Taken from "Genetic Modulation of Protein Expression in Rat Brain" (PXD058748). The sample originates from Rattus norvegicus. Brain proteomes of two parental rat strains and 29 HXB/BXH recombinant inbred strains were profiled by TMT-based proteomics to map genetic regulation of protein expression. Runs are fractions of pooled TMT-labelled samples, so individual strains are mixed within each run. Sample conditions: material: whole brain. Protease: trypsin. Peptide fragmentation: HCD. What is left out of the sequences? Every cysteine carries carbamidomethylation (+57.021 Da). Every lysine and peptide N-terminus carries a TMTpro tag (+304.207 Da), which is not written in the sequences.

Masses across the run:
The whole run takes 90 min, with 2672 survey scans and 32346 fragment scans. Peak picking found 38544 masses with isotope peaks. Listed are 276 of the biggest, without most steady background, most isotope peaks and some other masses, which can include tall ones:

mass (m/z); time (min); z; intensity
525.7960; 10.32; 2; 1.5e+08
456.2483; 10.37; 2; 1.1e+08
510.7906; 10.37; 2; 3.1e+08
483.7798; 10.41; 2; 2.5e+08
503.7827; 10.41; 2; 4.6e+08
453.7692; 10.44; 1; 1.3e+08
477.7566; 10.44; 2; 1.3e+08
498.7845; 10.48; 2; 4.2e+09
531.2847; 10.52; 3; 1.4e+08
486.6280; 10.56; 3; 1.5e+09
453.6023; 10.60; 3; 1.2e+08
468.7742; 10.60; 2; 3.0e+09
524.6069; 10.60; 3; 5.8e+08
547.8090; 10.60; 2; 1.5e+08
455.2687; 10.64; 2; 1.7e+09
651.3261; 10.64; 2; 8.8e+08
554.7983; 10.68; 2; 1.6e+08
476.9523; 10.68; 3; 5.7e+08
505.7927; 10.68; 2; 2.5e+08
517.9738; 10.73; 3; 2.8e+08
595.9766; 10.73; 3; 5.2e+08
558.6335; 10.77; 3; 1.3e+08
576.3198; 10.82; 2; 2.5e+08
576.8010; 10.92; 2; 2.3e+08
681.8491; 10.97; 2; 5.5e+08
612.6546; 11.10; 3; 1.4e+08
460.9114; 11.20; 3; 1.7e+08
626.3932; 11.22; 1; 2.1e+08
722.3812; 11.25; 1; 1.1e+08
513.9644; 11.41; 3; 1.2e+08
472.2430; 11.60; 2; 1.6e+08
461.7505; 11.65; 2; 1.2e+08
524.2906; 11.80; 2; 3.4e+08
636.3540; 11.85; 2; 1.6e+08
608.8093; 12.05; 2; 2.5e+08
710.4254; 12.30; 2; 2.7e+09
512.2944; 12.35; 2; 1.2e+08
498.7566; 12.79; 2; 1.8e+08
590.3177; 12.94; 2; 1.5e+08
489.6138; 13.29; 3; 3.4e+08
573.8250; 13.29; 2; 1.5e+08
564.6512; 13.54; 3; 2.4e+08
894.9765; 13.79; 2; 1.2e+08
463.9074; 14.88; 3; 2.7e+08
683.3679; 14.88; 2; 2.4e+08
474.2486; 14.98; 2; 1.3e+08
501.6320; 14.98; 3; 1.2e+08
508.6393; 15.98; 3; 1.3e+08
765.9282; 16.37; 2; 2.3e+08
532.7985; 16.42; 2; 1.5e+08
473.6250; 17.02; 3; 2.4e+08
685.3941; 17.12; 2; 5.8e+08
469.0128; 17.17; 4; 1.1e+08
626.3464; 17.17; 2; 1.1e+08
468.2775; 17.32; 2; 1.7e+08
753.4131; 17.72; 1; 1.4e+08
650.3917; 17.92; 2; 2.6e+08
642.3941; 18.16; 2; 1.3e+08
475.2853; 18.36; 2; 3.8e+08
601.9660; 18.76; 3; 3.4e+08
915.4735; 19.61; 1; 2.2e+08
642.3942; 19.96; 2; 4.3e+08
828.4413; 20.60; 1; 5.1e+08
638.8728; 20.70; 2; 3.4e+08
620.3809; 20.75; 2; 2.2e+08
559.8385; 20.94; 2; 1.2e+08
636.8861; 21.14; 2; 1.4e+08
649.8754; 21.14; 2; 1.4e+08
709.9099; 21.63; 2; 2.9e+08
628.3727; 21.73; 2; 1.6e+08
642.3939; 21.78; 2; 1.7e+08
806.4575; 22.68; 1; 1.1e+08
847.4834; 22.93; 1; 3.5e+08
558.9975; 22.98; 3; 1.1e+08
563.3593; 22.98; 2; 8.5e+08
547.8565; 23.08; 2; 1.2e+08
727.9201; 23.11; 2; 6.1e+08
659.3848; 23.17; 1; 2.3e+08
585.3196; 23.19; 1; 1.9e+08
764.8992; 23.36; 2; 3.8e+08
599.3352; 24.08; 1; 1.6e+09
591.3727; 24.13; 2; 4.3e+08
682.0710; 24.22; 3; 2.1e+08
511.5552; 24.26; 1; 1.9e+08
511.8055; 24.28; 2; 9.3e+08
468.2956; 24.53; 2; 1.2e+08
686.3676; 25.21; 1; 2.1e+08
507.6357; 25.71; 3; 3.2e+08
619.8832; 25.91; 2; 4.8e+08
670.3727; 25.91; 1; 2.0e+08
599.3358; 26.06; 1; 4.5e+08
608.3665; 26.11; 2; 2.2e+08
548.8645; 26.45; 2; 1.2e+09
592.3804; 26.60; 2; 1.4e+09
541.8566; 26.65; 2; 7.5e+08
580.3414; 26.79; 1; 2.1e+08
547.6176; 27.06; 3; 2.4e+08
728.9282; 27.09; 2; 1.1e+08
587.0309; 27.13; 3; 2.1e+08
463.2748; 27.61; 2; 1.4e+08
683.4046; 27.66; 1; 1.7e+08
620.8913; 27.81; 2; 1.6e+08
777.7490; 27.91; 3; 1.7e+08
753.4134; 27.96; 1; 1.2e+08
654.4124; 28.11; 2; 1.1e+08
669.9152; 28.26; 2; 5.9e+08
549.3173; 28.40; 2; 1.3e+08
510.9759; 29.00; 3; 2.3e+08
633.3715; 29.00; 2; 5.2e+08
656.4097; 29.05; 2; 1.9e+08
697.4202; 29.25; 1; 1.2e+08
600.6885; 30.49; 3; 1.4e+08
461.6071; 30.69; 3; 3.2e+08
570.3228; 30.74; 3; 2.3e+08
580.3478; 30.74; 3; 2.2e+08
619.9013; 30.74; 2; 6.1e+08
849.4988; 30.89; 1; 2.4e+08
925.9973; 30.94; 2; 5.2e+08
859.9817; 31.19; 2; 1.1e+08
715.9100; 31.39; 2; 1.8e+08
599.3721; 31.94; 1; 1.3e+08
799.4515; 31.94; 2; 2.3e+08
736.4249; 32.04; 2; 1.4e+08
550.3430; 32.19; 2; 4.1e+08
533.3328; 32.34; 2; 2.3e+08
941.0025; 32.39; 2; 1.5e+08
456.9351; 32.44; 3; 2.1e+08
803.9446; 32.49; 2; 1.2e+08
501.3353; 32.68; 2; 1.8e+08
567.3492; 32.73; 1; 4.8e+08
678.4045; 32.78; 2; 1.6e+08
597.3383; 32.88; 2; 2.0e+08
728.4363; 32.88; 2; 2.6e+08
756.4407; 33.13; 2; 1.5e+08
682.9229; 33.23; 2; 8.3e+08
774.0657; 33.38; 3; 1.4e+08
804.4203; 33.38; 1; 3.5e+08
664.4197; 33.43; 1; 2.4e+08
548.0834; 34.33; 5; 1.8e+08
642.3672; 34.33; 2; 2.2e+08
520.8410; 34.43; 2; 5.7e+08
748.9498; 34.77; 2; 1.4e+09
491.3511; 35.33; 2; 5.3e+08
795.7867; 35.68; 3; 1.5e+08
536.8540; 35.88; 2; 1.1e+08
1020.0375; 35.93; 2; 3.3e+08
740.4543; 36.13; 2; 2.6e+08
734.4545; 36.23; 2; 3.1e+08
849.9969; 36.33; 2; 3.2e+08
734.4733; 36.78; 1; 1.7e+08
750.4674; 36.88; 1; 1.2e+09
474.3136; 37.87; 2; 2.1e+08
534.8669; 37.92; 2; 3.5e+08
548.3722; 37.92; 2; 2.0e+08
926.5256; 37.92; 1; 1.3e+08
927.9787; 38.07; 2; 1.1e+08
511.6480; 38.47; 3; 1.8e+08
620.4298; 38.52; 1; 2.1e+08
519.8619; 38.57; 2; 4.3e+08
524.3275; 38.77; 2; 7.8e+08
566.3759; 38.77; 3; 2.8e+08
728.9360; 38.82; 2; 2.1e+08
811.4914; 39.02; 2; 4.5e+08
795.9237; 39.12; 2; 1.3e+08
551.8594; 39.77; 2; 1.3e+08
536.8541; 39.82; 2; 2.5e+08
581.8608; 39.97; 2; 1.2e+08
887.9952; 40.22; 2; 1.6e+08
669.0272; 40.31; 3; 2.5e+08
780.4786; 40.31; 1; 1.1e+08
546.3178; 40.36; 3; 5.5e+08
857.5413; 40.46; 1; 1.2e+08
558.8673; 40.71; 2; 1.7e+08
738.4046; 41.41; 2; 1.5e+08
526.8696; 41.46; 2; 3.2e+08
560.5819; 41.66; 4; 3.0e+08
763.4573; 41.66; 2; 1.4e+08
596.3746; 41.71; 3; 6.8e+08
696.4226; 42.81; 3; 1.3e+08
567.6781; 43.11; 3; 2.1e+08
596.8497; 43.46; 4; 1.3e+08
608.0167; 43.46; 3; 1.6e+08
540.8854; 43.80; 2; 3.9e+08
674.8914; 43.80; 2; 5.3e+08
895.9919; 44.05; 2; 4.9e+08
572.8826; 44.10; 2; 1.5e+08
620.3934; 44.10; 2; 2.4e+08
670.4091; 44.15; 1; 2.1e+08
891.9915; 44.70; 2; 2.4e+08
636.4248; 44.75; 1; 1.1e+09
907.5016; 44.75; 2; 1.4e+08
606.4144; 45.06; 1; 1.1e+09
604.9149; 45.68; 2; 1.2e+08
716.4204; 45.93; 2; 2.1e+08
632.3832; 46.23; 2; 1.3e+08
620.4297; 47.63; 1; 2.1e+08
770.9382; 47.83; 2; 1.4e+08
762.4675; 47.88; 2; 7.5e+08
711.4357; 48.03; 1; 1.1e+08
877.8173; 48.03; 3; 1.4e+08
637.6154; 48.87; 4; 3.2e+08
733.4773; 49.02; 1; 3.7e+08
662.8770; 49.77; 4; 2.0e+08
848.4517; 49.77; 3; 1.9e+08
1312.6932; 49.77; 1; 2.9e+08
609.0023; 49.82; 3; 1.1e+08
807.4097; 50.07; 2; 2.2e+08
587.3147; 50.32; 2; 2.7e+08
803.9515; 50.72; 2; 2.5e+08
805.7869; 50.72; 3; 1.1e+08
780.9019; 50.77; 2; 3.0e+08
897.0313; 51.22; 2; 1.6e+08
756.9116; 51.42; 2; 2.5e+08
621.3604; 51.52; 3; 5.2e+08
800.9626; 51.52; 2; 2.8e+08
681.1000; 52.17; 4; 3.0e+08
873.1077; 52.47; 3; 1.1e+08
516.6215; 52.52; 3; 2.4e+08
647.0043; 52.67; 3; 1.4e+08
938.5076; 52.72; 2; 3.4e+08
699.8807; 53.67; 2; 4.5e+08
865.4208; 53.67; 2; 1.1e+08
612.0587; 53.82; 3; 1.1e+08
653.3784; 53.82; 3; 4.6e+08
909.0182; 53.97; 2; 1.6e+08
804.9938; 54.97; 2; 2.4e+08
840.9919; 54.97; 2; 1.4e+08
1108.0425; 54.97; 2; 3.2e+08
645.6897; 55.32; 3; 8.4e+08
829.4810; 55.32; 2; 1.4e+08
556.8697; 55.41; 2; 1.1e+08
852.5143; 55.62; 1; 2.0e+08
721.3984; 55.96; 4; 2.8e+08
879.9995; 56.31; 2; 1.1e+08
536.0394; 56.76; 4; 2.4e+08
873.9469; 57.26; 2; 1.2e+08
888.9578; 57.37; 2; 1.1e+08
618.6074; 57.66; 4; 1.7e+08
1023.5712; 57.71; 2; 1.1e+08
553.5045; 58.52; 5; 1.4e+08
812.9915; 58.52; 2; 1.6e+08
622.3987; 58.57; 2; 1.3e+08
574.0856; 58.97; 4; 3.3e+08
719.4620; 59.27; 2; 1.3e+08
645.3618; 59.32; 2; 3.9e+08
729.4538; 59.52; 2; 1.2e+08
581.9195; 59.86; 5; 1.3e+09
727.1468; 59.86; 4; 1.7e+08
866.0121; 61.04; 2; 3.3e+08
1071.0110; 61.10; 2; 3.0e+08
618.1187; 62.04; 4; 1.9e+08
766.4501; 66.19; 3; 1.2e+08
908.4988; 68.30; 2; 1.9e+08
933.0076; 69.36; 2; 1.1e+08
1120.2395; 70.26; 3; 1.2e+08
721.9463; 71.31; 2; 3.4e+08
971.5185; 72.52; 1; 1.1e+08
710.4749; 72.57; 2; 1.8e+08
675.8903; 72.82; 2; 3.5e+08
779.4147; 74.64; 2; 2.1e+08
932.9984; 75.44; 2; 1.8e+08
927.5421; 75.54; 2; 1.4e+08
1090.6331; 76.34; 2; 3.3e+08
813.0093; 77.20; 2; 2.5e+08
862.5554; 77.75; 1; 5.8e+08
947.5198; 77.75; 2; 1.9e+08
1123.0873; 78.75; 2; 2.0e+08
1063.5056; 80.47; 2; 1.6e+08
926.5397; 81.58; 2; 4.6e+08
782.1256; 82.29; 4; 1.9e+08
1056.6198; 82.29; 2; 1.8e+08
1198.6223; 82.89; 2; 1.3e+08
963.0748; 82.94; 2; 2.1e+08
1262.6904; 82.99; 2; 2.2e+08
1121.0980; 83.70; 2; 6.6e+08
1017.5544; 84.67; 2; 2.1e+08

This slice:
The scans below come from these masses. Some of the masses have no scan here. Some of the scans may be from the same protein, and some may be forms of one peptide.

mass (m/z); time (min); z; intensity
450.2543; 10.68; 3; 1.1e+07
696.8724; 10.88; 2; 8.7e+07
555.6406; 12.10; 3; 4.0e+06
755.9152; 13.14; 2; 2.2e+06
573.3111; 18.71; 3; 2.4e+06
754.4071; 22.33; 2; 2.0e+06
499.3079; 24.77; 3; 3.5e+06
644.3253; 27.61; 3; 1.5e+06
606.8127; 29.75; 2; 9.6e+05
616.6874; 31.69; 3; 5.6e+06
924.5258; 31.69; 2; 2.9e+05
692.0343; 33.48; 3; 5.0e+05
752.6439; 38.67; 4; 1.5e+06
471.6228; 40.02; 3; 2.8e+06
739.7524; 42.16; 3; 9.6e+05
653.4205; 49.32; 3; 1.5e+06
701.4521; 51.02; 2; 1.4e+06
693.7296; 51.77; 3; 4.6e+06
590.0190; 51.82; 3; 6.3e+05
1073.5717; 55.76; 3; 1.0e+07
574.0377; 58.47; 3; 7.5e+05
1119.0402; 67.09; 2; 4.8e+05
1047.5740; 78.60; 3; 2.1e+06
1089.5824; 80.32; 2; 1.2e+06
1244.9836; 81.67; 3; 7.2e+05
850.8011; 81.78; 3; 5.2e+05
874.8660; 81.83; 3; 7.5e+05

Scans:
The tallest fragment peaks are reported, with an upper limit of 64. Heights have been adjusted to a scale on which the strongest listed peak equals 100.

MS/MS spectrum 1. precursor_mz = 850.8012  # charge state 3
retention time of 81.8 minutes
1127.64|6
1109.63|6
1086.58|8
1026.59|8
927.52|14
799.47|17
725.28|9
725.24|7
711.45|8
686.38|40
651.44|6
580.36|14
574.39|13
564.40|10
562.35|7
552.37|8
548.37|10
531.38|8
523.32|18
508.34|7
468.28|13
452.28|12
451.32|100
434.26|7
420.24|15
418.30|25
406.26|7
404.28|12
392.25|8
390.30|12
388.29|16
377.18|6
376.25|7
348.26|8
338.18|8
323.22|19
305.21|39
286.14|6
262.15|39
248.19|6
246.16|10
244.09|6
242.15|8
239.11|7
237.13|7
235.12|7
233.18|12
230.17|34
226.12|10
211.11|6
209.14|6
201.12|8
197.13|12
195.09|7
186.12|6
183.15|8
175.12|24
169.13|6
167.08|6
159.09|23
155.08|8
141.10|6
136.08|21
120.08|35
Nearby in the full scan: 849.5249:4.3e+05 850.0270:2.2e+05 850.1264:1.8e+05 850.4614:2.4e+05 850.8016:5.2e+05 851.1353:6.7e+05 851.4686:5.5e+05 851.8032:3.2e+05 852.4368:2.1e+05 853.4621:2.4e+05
Best candidate: FAYIQVTHVTPFFDEK
Assignment confidence: 0.99
Assigned peaks: immonium F = 120.08, immonium Y = 136.08, cleaved tag = 305.21, internal-VTH = 338.18, y1 = 451.32, b1 = 452.28, b2 = 523.32, y2-H2O = 562.35, y2 = 580.36, b3 = 686.38, b4 = 799.47, b5 = 927.52, b6 = 1026.59, y6 = 1086.58, b7-H2O = 1109.63, b7 = 1127.64

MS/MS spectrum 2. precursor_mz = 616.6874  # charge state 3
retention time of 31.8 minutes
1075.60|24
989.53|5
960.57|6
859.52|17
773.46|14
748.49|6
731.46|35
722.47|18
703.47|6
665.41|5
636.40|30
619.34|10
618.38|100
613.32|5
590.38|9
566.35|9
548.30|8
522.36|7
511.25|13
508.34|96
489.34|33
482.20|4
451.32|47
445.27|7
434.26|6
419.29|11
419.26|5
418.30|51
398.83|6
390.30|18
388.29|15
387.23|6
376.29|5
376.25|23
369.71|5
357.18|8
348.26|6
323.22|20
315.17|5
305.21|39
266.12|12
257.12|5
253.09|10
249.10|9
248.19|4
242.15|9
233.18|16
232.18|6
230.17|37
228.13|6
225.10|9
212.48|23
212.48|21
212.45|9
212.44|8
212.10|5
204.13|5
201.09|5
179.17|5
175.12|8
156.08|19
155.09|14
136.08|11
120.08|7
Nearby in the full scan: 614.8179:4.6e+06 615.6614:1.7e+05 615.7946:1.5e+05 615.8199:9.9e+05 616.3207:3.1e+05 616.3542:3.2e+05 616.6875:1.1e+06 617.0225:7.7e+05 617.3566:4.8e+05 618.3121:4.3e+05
Best candidate: LAELQTDHQGK
Assignment confidence: 0.99
Assigned peaks: internal-AE = 201.09, internal-DH-CO = 225.10, internal-LQ = 242.15, internal-DH = 253.09, internal-HQ = 266.12, cleaved tag = 305.21, y4++ = 387.23, a1 = 390.30, b1 = 418.30, y1 = 451.32, internal-QTDH = 482.20, b2 = 489.34, y2 = 508.34, a3 = 590.38, b3 = 618.38, y3 = 636.40, a4 = 703.47, b4 = 731.46, y4 = 773.46, b5 = 859.52, b6 = 960.57, y6 = 989.53, b7 = 1075.60

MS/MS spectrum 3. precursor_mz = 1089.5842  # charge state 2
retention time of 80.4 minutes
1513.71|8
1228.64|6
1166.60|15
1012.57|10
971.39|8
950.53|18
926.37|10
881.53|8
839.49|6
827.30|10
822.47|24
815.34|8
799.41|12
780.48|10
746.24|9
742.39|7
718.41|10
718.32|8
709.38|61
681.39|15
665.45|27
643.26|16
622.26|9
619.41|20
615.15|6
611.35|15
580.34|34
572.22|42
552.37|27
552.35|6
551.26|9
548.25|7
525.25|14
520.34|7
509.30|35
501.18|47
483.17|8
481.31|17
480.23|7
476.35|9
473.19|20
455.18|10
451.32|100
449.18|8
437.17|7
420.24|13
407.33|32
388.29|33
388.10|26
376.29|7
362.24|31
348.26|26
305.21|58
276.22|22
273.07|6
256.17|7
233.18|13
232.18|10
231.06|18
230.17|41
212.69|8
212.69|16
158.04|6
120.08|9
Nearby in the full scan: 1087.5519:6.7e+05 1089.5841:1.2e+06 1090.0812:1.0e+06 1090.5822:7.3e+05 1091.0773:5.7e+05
Best candidate: GFAELQTDMTDLTK
Assignment confidence: 0.99
Assigned peaks: immonium F = 120.08, cleaved tag = 305.21, b1 = 362.24, y1 = 451.32, a2 = 481.31, b2 = 509.30, a3 = 552.35, y2 = 552.37, b3 = 580.34, y3 = 665.45, a4 = 681.39, b4 = 709.38, y4 = 780.48, b5 = 822.47, y5 = 881.53, b6 = 950.53, y6 = 1012.57, b8 = 1166.60, y8 = 1228.64, b11 = 1513.71

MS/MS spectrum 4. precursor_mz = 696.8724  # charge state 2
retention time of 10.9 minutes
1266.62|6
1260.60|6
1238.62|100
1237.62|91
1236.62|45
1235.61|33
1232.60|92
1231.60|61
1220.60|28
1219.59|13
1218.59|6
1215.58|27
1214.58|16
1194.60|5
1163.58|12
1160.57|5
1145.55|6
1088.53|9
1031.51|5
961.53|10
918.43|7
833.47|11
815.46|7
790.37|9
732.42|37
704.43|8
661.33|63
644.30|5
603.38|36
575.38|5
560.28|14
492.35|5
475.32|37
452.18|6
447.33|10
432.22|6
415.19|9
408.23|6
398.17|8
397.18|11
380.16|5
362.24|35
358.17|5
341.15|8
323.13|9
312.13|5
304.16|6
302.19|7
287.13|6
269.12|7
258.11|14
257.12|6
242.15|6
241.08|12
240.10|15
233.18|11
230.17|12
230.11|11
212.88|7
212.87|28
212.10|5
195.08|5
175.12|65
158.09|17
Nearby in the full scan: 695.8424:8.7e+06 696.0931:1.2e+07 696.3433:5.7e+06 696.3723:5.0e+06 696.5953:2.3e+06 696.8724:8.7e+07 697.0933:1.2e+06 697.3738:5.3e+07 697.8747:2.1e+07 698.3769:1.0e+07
Best candidate: GLQETQQER
Assignment confidence: 0.99
Assigned peaks: y1-NH3 = 158.09, y1 = 175.12, y2-NH3 = 287.13, y2 = 304.16, internal-TQQ = 358.17, b1 = 362.24, y3-NH3 = 415.19, y3 = 432.22, a2 = 447.33, b2 = 475.32, y4 = 560.28, a3 = 575.38, b3 = 603.38, y5-NH3 = 644.30, y5 = 661.33, a4 = 704.43, b4 = 732.42, y6 = 790.37, b5-H2O = 815.46, b5 = 833.47, y7 = 918.43, b6 = 961.53, y8 = 1031.51

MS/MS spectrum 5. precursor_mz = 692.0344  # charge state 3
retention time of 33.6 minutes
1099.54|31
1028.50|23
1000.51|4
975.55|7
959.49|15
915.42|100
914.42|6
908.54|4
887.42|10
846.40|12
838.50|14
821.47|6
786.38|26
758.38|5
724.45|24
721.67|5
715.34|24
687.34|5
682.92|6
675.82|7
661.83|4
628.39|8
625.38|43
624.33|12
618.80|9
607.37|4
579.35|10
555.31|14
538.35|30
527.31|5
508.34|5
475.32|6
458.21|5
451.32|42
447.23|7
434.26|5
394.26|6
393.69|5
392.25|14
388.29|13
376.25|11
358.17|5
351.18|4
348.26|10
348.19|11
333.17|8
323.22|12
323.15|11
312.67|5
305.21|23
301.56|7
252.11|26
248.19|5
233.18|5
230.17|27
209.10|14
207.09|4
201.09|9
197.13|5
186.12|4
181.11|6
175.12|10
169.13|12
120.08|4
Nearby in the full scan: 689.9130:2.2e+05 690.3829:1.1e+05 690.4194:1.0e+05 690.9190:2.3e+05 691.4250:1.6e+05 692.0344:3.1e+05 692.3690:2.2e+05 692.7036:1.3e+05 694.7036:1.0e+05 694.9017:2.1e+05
Best candidate: SYCAEIAHNVSSK
Assignment confidence: 0.99
Assigned peaks: internal-AH-CO = 181.11, internal-AE = 201.09, internal-AH = 209.10, internal-HN = 252.11, cleaved tag = 305.21, internal-AHN = 323.15, internal-HNV = 351.18, b1 = 392.25, y1 = 451.32, a2 = 527.31, y2 = 538.35, b2 = 555.31, y3-H2O = 607.37, b8++ = 618.80, y3 = 625.38, b9++ = 675.82, a3 = 687.34, b3 = 715.34, y4 = 724.45, a4 = 758.38, b4 = 786.38, y5-NH3 = 821.47, y5 = 838.50, a5 = 887.42, b5 = 915.42, y6 = 975.55, a6 = 1000.51, b6 = 1028.50, b7 = 1099.54

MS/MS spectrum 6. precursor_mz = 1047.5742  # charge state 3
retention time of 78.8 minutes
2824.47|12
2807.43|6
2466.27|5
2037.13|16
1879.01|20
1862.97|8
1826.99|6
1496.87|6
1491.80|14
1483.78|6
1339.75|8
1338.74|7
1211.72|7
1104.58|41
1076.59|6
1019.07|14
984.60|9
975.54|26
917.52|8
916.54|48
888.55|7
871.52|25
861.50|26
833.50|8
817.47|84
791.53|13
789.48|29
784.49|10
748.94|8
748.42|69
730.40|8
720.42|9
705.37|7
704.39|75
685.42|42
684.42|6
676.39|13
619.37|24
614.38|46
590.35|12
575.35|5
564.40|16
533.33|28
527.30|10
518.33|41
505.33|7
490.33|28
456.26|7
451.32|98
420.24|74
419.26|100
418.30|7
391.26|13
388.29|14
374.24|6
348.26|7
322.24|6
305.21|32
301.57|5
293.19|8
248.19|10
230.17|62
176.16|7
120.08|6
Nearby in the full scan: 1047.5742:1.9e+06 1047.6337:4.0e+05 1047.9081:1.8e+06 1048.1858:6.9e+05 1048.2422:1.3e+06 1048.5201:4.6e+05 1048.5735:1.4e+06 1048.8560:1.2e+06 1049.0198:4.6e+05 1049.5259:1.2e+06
Best candidate: NVTELNEPLSNEERNLLSVAYK
Assignment confidence: 0.99
Assigned peaks: cleaved tag = 305.21, a1 = 391.26, b1 = 419.26, y1 = 451.32, a2 = 490.33, b2 = 518.33, y2 = 614.38, b3 = 619.37, y9++ = 684.42, y3 = 685.42, a4 = 720.42, b4-H2O = 730.40, b4 = 748.42, y10++ = 748.94, y4 = 784.49, a5 = 833.50, b5 = 861.50, y5 = 871.52, b6 = 975.54, y6 = 984.60, y15++ = 1019.07, a7 = 1076.59, b7 = 1104.58, y10 = 1496.87, y13 = 1826.99, y15 = 2037.13

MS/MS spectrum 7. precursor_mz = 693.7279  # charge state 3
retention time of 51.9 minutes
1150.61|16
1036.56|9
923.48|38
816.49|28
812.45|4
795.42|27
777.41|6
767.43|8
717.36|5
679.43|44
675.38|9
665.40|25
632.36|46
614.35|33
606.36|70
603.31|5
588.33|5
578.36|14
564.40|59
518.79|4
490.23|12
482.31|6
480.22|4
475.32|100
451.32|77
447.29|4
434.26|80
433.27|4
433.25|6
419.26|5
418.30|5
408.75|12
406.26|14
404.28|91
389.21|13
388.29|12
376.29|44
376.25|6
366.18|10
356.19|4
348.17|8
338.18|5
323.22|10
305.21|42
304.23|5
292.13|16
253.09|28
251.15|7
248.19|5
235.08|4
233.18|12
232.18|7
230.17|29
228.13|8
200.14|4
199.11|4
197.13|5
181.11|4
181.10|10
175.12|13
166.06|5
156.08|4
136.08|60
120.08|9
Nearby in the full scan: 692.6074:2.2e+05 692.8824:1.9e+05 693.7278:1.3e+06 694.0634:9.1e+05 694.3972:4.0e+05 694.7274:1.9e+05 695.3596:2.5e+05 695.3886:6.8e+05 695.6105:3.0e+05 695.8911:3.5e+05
Best candidate: EPTYQLNIHDIK
Assignment confidence: 0.99
Assigned peaks: immonium Y = 136.08, internal-PT-H2O = 181.10, internal-PT = 199.11, internal-LN-CO = 200.14, internal-LN = 228.13, internal-IH = 251.15, internal-HD = 253.09, internal-YQ = 292.13, cleaved tag = 305.21, internal-QLN = 356.19, internal-IHD = 366.18, a1 = 406.26, y4++ = 408.75, b1 = 434.26, y1 = 451.32, internal-NIHD = 480.22, internal-PTYQ = 490.23, y2 = 564.40, internal-PTYQL = 603.31, b3-H2O = 614.35, b3 = 632.36, y3 = 679.43, internal-PTYQLN = 717.36, a4 = 767.43, b4-H2O = 777.41, b4 = 795.42, y4 = 816.49, b5 = 923.48, b6 = 1036.56, b7 = 1150.61

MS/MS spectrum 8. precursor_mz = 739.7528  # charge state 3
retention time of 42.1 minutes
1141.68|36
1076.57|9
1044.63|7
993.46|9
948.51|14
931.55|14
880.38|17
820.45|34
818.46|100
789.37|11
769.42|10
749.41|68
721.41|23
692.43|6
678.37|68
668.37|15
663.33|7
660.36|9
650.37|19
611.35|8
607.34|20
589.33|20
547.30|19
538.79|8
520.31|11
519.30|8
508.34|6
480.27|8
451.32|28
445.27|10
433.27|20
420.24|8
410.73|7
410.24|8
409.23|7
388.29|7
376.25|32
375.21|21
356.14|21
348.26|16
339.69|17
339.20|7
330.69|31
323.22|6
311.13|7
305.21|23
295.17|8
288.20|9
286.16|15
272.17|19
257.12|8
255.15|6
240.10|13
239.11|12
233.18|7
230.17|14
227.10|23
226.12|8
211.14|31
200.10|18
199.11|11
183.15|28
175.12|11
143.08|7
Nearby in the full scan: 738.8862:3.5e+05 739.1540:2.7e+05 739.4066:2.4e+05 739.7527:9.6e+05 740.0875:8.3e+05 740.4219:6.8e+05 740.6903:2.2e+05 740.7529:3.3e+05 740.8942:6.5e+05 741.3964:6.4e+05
Best candidate: QSSAAAQQPLLPAGLAHPR
Assignment confidence: 0.99
Assigned peaks: internal-AA = 143.08, y1 = 175.12, internal-PL-CO = 183.15, internal-AQ = 200.10, internal-PL = 211.14, internal-QP = 226.12, y2-NH3 = 255.15, internal-QQ = 257.12, y2 = 272.17, cleaved tag = 305.21, internal-QPL = 339.20, y3 = 409.23, internal-PAGLA = 410.24, b1 = 433.27, y4 = 480.27, b2 = 520.31, internal-PAGLAH = 547.30, b3-H2O = 589.33, b3 = 607.34, y6 = 650.37, b4-H2O = 660.36, b4 = 678.37, y7 = 721.41, b5 = 749.41, y8 = 818.46, b6 = 820.45, y9 = 931.55, b7 = 948.51, y10 = 1044.63, b8 = 1076.57, y11 = 1141.68

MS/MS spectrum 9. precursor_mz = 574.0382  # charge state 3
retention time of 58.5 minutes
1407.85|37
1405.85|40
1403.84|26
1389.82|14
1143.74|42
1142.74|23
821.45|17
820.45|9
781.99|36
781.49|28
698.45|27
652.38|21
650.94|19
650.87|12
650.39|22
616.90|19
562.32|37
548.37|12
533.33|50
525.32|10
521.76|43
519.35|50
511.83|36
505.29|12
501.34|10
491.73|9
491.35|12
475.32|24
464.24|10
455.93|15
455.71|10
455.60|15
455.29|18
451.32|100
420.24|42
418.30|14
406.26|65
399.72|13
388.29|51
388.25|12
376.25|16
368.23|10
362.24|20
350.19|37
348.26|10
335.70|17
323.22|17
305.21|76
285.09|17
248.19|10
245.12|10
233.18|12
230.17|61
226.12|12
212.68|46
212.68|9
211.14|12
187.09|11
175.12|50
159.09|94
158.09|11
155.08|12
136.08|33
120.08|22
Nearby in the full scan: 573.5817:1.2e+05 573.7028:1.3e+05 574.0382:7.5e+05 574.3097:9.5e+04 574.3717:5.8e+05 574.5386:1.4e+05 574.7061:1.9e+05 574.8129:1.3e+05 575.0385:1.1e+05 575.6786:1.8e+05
Best candidate: DGKLPLLLSR
Assignment confidence: 0.90
Assigned peaks: y1-NH3 = 158.09, y1 = 175.12, y2-NH3 = 245.12, cleaved tag = 305.21, b1 = 420.24, b3++ = 455.29, b4++ = 511.83, b6++ = 616.90, y9++ = 650.94, y6 = 698.45

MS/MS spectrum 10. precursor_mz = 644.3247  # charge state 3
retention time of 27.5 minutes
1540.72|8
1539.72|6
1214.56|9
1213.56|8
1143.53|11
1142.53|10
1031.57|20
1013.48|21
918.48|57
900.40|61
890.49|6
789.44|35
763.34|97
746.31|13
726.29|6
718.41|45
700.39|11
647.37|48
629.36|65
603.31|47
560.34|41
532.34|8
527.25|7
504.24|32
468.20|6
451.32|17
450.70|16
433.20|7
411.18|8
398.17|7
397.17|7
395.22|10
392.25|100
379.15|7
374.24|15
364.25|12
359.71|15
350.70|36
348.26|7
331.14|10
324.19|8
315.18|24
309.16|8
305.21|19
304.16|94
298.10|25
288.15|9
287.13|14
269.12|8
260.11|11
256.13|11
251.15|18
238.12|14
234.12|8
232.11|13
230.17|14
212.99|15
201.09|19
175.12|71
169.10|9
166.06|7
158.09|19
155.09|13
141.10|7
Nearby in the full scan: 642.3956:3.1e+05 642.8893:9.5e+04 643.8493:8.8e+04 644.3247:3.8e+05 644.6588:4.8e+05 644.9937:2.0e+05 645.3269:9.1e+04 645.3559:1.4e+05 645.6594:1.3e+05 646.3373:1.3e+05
Best candidate: SPASAAELHCVAEER
Assignment confidence: 0.99
Assigned peaks: internal-PA-CO = 141.10, y1-NH3 = 158.09, internal-PA = 169.10, y1 = 175.12, internal-AE = 201.09, internal-CV-CO = 232.11, internal-PAS-H2O = 238.12, internal-LH = 251.15, internal-PAS = 256.13, internal-CV = 260.11, y2-NH3 = 287.13, internal-HC = 298.10, y2 = 304.16, cleaved tag = 305.21, internal-CVA = 331.14, a1 = 364.25, b1 = 392.25, internal-HCV = 397.17, internal-LHC = 411.18, y3 = 433.20, y7++ = 450.70, internal-HCVA = 468.20, y4 = 504.24, internal-PASAAE = 527.25, a3 = 532.34, b3 = 560.34, y5 = 603.31, b4-H2O = 629.36, b4 = 647.37, b5-H2O = 700.39, b5 = 718.41, y6-NH3 = 746.31, y6 = 763.34, b6 = 789.44, a7 = 890.49, y7 = 900.40, b7 = 918.48, y8 = 1013.48, b8 = 1031.57, y9 = 1142.53, y9 isotope = 1143.53, y10 = 1213.56, y10 isotope = 1214.56, y14 = 1539.72, y14 isotope = 1540.72

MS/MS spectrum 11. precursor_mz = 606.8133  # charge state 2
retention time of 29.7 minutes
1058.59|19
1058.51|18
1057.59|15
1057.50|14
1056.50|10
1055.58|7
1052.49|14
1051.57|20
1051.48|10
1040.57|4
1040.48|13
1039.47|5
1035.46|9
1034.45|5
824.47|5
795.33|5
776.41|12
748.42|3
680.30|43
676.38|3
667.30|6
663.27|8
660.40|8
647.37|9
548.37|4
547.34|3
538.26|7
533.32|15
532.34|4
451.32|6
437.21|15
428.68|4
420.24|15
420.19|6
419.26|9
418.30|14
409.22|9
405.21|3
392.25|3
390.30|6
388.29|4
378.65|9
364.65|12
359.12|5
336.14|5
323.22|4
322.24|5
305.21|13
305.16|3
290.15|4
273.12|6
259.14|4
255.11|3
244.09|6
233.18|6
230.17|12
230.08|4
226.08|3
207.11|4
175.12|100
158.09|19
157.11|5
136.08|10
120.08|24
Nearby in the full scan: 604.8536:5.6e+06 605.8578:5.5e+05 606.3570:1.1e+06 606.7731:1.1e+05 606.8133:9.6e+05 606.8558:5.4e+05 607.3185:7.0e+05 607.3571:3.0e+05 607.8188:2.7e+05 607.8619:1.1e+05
Best candidate: LDNEFDR
Assignment confidence: 0.99
Assigned peaks: immonium F = 120.08, y1-H2O = 157.11, y1-NH3 = 158.09, y1 = 175.12, internal-NE-H2O = 226.08, internal-DN = 230.08, internal-NE = 244.09, y2-NH3 = 273.12, y2 = 290.15, cleaved tag = 305.21, internal-DNE = 359.12, a1 = 390.30, b1 = 418.30, y3-NH3 = 420.19, y3 = 437.21, b2 = 533.32, b3 = 647.37, y5-NH3 = 663.27, y5 = 680.30, a4 = 748.42, b4 = 776.41, y6 = 795.33

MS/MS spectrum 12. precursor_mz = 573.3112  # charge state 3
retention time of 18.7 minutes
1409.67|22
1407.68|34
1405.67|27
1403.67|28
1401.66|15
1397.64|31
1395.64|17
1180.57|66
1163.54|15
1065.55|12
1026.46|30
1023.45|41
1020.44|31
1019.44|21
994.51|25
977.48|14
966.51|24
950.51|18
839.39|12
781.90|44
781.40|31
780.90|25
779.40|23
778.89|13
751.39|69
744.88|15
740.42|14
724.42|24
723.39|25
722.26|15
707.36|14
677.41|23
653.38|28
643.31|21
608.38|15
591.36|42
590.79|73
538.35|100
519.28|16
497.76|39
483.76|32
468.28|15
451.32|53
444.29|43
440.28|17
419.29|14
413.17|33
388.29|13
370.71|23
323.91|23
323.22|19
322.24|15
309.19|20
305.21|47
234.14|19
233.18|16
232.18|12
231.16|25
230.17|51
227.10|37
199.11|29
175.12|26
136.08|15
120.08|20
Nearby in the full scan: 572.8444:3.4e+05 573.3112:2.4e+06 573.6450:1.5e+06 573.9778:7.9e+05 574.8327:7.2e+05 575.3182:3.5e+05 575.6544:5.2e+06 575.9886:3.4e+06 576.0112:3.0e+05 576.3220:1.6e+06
Best candidate: RFCPEADSK
Assignment confidence: 0.99
Assigned peaks: immonium F = 120.08, b1++ = 231.16, cleaved tag = 305.21, internal-PEAD = 413.17, y1 = 451.32, b5++ = 497.76, y2 = 538.35, b7++ = 590.79, b2-NH3 = 591.36, b2 = 608.38, y3 = 653.38, y4 = 724.42, a3 = 740.42, b3-NH3 = 751.39, y6 = 950.51, a5 = 966.51, b5-NH3 = 977.48, b5 = 994.51, b6 = 1065.55, b7-NH3 = 1163.54, b7 = 1180.57

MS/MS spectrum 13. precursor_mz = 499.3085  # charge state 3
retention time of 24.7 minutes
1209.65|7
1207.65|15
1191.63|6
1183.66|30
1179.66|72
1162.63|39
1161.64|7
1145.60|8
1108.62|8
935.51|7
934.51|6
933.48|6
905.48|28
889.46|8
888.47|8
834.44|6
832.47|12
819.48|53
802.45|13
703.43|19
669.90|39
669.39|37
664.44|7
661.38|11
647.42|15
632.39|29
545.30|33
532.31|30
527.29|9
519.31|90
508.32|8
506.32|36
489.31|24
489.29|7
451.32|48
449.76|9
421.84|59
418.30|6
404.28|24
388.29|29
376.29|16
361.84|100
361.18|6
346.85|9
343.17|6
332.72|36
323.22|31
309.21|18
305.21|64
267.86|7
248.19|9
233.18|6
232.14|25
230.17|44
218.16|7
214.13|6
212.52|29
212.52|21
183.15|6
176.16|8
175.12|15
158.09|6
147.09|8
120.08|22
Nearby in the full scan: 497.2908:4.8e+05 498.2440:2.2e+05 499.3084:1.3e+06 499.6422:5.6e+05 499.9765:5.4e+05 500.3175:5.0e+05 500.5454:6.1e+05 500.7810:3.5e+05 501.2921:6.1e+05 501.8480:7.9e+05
Best candidate: VDIAEGRK
Assignment confidence: 0.99
Assigned peaks: cleaved tag = 305.21, y3++ = 332.72, internal-EGR = 343.17, a1 = 376.29, b1 = 404.28, y1 = 451.32, y6++ = 489.31, b2 = 519.31, b3 = 632.39, y3-NH3 = 647.42, y3 = 664.44, b4 = 703.43, b5 = 832.47

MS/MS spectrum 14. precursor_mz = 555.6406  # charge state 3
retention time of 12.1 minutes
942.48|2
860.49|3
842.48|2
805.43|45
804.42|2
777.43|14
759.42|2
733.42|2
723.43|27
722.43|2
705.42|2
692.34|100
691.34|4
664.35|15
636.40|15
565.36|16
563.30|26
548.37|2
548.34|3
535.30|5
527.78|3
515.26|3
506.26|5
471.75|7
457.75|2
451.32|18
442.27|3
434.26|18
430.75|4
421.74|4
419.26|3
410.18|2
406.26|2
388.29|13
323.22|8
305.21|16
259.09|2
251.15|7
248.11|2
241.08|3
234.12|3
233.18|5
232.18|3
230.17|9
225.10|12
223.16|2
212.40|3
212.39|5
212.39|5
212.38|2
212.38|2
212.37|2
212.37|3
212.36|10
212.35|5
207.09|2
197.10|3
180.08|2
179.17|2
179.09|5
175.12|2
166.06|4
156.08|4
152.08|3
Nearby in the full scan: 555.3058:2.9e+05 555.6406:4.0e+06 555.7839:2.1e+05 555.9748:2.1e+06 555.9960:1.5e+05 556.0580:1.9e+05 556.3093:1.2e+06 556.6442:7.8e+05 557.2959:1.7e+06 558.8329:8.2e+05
Best candidate: EEEIHSANK
Assignment confidence: 0.99
Assigned peaks: internal-HS-CO = 197.10, internal-HS-H2O = 207.09, internal-IH-CO = 223.16, internal-HS = 225.10, internal-EE-H2O = 241.08, internal-IH = 251.15, internal-EE = 259.09, cleaved tag = 305.21, a1 = 406.26, internal-HSAN = 410.18, y5-H2O++ = 421.74, y5++ = 430.75, b1 = 434.26, y1 = 451.32, b5++ = 471.75, b6-H2O++ = 506.26, b6++ = 515.26, a2 = 535.30, y2-NH3 = 548.34, b2 = 563.30, y2 = 565.36, y3 = 636.40, a3 = 664.35, b3 = 692.34, y4-H2O = 705.42, y4 = 723.43, a4 = 777.43, b4 = 805.43, y5-H2O = 842.48, y5 = 860.49, b5 = 942.48

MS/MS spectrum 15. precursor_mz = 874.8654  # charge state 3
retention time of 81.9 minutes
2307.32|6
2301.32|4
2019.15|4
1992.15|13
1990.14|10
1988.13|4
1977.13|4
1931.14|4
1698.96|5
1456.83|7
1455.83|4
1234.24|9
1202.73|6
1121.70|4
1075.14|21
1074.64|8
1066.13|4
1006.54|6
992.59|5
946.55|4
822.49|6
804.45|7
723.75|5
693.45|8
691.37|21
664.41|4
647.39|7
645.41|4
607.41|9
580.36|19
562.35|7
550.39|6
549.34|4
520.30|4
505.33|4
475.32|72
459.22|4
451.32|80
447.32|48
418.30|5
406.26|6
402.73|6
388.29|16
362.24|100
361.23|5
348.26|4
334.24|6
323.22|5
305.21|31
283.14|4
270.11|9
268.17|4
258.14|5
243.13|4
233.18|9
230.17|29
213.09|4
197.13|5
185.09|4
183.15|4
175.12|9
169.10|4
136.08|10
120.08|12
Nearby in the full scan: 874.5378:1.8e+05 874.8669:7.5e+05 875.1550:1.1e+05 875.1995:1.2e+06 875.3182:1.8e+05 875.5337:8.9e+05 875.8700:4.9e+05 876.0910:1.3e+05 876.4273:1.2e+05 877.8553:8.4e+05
Best candidate: GIPPLSLRPANPLGIEIEK
Assignment confidence: 0.90
Assigned peaks: internal-PA = 169.10, internal-IE = 243.13, internal-PLG = 268.17, internal-PAN = 283.14, cleaved tag = 305.21, a1 = 334.24, b1 = 362.24, a2 = 447.32, y1 = 451.32, b2 = 475.32, y2-H2O = 562.35, y2 = 580.36, internal-PPLSLR = 664.41, y3 = 693.45, y4 = 822.49, y6 = 992.59, y17-NH3++ = 1066.13, y17++ = 1074.64, b8-NH3 = 1121.70, y8 = 1202.73

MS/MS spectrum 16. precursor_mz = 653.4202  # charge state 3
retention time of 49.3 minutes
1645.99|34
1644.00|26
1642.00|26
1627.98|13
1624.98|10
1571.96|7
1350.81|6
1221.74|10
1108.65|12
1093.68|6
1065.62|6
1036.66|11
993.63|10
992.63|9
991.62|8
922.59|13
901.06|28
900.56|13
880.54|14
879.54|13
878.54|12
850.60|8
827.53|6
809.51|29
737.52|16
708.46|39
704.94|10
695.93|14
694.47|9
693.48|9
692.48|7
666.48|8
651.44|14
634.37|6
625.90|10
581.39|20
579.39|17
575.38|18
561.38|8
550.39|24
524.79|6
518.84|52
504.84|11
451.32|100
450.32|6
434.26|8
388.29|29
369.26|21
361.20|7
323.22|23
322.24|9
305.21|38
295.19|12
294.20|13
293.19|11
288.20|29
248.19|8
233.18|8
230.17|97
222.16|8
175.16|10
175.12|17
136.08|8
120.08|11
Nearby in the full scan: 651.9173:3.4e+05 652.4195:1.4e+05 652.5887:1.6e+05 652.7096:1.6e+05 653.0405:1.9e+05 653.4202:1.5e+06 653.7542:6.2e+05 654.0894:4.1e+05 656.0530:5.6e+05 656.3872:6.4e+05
Best candidate: KLGELTGTVK
Assignment confidence: 0.99
Assigned peaks: cleaved tag = 305.21, b1++ = 369.26, y1 = 451.32, b4++ = 518.84, y2 = 550.39, b5++ = 575.38, b6++ = 625.90, y3 = 651.44, b8-H2O++ = 695.93, b8++ = 704.94, y4 = 708.46, b1 = 737.52, y5 = 809.51, b2 = 850.60, y6 = 922.59, b4 = 1036.66, y8 = 1108.65, y9 = 1221.74

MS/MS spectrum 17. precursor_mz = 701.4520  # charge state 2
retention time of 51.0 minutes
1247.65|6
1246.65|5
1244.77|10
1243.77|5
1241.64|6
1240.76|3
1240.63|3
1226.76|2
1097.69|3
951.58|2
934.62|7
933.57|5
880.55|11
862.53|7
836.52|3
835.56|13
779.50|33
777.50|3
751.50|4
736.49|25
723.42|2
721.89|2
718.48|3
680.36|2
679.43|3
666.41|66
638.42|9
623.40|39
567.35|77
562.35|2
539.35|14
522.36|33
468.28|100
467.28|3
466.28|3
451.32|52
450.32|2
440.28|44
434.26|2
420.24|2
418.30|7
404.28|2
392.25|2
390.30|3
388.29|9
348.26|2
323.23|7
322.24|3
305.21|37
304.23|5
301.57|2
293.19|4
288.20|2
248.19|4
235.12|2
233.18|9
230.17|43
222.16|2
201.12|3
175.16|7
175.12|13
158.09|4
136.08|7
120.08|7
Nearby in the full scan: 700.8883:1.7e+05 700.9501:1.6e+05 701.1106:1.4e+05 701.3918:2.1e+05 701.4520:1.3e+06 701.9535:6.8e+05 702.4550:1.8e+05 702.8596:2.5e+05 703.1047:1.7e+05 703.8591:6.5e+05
Best candidate: YVVLTAK
Assignment confidence: 0.99
Assigned peaks: immonium Y = 136.08, cleaved tag = 305.21, a1 = 440.28, y1 = 451.32, b1 = 468.28, y2 = 522.36, a2 = 539.35, b2 = 567.35, y3 = 623.40, a3 = 638.42, b3 = 666.41, y4-H2O = 718.48, y4 = 736.49, a4 = 751.50, b4 = 779.50, y5 = 835.56, b5-H2O = 862.53, b5 = 880.55, b6-H2O = 933.57, y6 = 934.62, b6 = 951.58

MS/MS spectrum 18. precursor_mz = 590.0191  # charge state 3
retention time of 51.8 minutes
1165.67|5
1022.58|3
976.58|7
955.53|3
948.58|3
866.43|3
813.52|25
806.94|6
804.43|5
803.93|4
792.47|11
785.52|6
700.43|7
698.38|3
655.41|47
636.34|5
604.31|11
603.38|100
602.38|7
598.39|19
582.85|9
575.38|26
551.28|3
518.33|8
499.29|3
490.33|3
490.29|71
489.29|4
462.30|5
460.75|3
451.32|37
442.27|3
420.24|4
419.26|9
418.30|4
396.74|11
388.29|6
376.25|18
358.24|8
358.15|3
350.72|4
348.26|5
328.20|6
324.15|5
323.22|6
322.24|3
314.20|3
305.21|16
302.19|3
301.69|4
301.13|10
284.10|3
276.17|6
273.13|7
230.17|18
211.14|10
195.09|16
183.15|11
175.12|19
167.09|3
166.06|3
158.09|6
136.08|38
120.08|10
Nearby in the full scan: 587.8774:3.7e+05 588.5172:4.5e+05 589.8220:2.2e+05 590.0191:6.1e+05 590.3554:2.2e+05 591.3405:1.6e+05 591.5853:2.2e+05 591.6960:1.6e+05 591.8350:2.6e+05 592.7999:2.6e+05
Best candidate: ANIPLYHGFK
Assignment confidence: 0.99
Assigned peaks: immonium F = 120.08, immonium Y = 136.08, internal-HG-CO = 167.09, internal-IP-CO = 183.15, internal-HG = 195.09, internal-IP = 211.14, internal-YH-CO = 273.13, internal-YH = 301.13, cleaved tag = 305.21, a1 = 348.26, internal-YHG = 358.15, b1 = 376.25, y4++ = 396.74, y1 = 451.32, a2 = 462.30, b2 = 490.29, a3 = 575.38, y2 = 598.39, b3 = 603.38, y3 = 655.41, b4 = 700.43, a5 = 785.52, y4 = 792.47, b5 = 813.52, a6 = 948.58, y5 = 955.53, b6 = 976.58, y7 = 1165.67

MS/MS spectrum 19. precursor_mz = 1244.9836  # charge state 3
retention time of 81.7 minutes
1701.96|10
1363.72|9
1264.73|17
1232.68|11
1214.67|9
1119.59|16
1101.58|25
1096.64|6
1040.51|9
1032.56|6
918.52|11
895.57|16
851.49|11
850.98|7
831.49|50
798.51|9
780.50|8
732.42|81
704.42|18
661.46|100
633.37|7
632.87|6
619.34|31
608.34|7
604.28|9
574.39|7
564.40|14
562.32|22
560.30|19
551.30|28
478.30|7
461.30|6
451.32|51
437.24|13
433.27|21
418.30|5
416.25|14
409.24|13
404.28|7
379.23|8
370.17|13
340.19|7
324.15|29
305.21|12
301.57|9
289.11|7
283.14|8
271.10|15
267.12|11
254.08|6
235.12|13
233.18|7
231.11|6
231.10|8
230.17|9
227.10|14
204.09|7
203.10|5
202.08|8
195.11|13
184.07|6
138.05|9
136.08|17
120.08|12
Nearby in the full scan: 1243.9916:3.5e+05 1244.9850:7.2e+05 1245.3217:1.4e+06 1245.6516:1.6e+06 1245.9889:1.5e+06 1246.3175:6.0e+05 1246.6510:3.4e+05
Best candidate: QEGIVSNSIMYFTEEPPELPANSPHPLK
Assignment confidence: 0.99
Assigned peaks: immonium F = 120.08, immonium Y = 136.08, internal-SN-H2O = 184.07, internal-PP = 195.11, internal-SN = 202.08, internal-TE-CO = 203.10, internal-EP = 227.10, internal-TE = 231.10, internal-PH = 235.12, internal-SNS-H2O = 271.10, internal-SNS = 289.11, cleaved tag = 305.21, internal-EPP = 324.15, internal-PEL = 340.19, internal-PANS = 370.17, b1 = 433.27, internal-PPEL = 437.24, y1 = 451.32, b2 = 562.32, y2 = 564.40, internal-PANSPH = 604.28, b3 = 619.34, y9++ = 632.87, y9++ isotope = 633.37, y3 = 661.46, a4 = 704.42, b4 = 732.42, y4-H2O = 780.50, y4 = 798.51, b5 = 831.49, y13++ = 850.98, y13++ isotope = 851.49, y5 = 895.57, b6 = 918.52, b7 = 1032.56, y7 = 1096.64, b8-H2O = 1101.58, b8 = 1119.59, b9-H2O = 1214.67, b9 = 1232.68, y9 = 1264.73, b10 = 1363.72

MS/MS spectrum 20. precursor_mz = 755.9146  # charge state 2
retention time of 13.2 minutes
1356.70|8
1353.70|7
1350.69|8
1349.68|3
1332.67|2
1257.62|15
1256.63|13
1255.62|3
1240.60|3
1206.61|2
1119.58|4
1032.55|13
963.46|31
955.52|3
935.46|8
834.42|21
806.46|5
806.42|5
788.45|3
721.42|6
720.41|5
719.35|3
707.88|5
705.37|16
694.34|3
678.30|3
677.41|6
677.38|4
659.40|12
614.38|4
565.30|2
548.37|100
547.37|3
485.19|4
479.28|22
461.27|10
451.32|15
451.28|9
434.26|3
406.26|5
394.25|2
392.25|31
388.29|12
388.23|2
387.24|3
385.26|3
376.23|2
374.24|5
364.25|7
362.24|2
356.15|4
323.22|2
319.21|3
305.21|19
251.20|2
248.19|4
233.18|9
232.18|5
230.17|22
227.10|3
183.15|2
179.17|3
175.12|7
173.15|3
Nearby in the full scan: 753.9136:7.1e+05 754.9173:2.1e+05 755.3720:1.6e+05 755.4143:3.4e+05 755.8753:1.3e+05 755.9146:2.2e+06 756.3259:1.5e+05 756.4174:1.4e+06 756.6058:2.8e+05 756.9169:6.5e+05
Best candidate: SSPEEEPK
Assignment confidence: 0.99
Assigned peaks: internal-PE = 227.10, cleaved tag = 305.21, internal-PEE = 356.15, a1 = 364.25, b1 = 392.25, a2 = 451.28, y1 = 451.32, b2-H2O = 461.27, b2 = 479.28, internal-PEEE = 485.19, y2 = 548.37, y3-H2O = 659.40, a4 = 677.38, y3 = 677.41, b4 = 705.37, y4-H2O = 788.45, a5 = 806.42, y4 = 806.46, b5 = 834.42, a6 = 935.46, b6 = 963.46, y6 = 1032.55, y7 = 1119.58

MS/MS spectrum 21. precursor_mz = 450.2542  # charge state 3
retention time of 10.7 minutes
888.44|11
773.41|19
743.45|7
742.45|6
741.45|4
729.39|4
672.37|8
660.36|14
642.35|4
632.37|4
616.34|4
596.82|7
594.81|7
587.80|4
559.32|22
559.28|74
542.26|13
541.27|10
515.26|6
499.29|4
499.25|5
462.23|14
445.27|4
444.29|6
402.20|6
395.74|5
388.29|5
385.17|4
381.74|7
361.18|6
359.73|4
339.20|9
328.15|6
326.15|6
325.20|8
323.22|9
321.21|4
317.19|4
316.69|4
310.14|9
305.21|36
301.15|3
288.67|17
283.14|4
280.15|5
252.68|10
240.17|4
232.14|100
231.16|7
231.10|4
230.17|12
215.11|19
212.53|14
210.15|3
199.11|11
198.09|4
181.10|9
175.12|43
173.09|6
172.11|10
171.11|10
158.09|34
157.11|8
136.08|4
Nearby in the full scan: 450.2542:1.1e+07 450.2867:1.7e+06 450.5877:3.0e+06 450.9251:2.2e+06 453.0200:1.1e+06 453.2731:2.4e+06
Best candidate: RDTIPTEGR
Assignment confidence: 0.99
Assigned peaks: y1-H2O = 157.11, y1-NH3 = 158.09, internal-PT-CO = 171.11, y1 = 175.12, y3++ = 181.10, internal-PT = 199.11, y2-NH3 = 215.11, internal-TE = 231.10, b1++ = 231.16, y2 = 232.14, y5++ = 280.15, b2++ = 288.67, cleaved tag = 305.21, internal-PTE-H2O = 310.14, internal-PTE = 328.15, b3++ = 339.20, y3 = 361.18, internal-PTEG = 385.17, b4++ = 395.74, y4 = 462.23, y5-H2O = 541.27, y5-NH3 = 542.26, y5 = 559.28, b7++ = 559.32, b3-NH3 = 660.36, y6 = 672.37, y7 = 773.41, y8 = 888.44

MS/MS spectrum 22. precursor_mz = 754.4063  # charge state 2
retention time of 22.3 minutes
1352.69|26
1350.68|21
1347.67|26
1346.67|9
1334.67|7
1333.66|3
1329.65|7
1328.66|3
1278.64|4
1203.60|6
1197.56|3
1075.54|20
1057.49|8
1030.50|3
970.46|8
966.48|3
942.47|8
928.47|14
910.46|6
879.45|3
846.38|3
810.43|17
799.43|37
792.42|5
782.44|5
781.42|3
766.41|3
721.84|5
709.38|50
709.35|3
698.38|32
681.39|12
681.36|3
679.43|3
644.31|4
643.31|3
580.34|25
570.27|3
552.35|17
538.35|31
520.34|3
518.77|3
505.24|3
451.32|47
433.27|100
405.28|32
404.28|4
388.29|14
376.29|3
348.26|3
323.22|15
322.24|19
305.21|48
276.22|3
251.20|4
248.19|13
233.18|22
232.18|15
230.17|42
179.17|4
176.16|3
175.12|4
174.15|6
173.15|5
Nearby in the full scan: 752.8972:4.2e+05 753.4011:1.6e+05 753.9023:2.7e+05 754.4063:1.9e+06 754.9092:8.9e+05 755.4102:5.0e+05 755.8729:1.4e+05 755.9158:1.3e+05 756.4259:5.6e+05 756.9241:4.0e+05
Best candidate: QFETCSK
Assignment confidence: 0.99
Assigned peaks: cleaved tag = 305.21, a1 = 405.28, b1 = 433.27, y1 = 451.32, y2-H2O = 520.34, y2 = 538.35, a2 = 552.35, b2 = 580.34, y3-NH3 = 681.36, a3 = 681.39, y3 = 698.38, b3 = 709.38, y4-H2O = 781.42, a4 = 782.44, b4-H2O = 792.42, y4 = 799.43, b4 = 810.43, y5-H2O = 910.46, y5 = 928.47, a5 = 942.47, b5 = 970.46, b6 = 1057.49, y6 = 1075.54

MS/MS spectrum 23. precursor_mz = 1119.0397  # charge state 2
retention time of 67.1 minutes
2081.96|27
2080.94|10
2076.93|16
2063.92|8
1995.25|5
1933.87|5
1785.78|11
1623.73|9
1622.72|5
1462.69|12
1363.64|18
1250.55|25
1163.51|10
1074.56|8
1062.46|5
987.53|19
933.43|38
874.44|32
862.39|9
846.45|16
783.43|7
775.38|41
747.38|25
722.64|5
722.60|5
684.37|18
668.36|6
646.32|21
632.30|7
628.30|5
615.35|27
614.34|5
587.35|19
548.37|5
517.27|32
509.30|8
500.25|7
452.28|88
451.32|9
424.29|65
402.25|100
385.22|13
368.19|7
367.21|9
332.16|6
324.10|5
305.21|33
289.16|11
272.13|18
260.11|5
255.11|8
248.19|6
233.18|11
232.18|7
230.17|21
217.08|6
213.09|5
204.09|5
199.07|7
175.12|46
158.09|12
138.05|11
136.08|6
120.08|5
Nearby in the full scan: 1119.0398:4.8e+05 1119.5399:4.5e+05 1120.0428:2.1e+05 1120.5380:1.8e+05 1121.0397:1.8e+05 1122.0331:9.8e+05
Best candidate: FYCVLSTEASEEDLNR
Assignment confidence: 0.99
Assigned peaks: immonium F = 120.08, immonium Y = 136.08, y1-NH3 = 158.09, y1 = 175.12, internal-SE-H2O = 199.07, internal-SE = 217.08, internal-CV = 260.11, y2-NH3 = 272.13, y2 = 289.16, cleaved tag = 305.21, internal-YC = 324.10, y3-NH3 = 385.22, y3 = 402.25, a1 = 424.29, b1 = 452.28, y4-NH3 = 500.25, y4 = 517.27, a2 = 587.35, b2 = 615.35, y5-H2O = 628.30, y5 = 646.32, a3 = 747.38, b3 = 775.38, a4 = 846.45, y7 = 862.39, b4 = 874.44, y8 = 933.43, b5 = 987.53, y9 = 1062.46, b6 = 1074.56, y10 = 1163.51, y11 = 1250.55, y12 = 1363.64, y14 = 1622.72, y15 = 1785.78

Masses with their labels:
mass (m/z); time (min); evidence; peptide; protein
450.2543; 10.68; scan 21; RDTIPTEGR; Apc
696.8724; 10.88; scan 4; GLQETQQER; Vgf
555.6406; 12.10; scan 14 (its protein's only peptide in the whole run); EEEIHSANK; Arhgef10l (rests on one peptide)
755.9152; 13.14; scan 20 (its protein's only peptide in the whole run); SSPEEEPK; Trim5 (rests on one peptide)
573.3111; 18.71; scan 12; RFCPEADSK; Glg1
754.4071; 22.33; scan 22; QFETCSK; Dock9
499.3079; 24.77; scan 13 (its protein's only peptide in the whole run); VDIAEGRK; Eif4h (rests on one peptide)
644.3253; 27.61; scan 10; SPASAAELHCVAEER; Apc
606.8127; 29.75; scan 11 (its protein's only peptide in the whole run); LDNEFDR; Emilin2 (rests on one peptide)
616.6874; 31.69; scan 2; LAELQTDHQGK; Dpp9
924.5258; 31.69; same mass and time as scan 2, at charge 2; LAELQTDHQGK; Dpp9
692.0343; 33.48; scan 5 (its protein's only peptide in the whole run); SYCAEIAHNVSSK; Rpl32 (rests on one peptide)
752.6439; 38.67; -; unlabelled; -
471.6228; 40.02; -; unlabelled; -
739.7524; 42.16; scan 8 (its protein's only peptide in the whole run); QSSAAAQQPLLPAGLAHPR; Slc9a3 (rests on one peptide)
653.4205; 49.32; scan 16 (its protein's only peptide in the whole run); KLGELTGTVK; Timm44 (rests on one peptide)
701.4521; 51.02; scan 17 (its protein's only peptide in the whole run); YVVLTAK; Fuca1 (rests on one peptide)
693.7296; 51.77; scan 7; EPTYQLNIHDIK; Ubr4
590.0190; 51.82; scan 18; ANIPLYHGFK; Ubr4
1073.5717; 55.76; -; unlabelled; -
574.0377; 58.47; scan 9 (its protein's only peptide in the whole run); DGKLPLLLSR; Nt5c2 (rests on one peptide)
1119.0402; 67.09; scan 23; FYCVLSTEASEEDLNR; Ubr4
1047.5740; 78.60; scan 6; NVTELNEPLSNEERNLLSVAYK; Ywhag
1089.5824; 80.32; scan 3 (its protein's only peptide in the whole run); GFAELQTDMTDLTK; Plxnd1 (rests on one peptide)
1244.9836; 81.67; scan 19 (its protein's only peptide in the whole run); QEGIVSNSIMYFTEEPPELPANSPHPLK; Clcn4 (rests on one peptide)
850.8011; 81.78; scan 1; FAYIQVTHVTPFFDEK; Dock9
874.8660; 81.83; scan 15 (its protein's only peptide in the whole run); GIPPLSLRPANPLGIEIEK; Exoc2 (rests on one peptide)

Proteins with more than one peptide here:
- Scans 1 and 22: 2 peptides of Dedicator of cytokinesis 9 (Dock9, F1LSM8). These scans cover residues 606-612 and 1872-1887 of its 2116 residues.
- Scans 7, 18 and 23: 3 peptides of E3 ubiquitin-protein ligase UBR4 (Ubr4, Q2TL32). These scans cover residues 905-914, 934-949 and 4962-4973 of its 5194 residues.
- Scans 10 and 21: 2 peptides of Adenomatous polyposis coli protein (Apc, P70478). These scans cover residues 903-917 and 1685-1693 of its 2842 residues.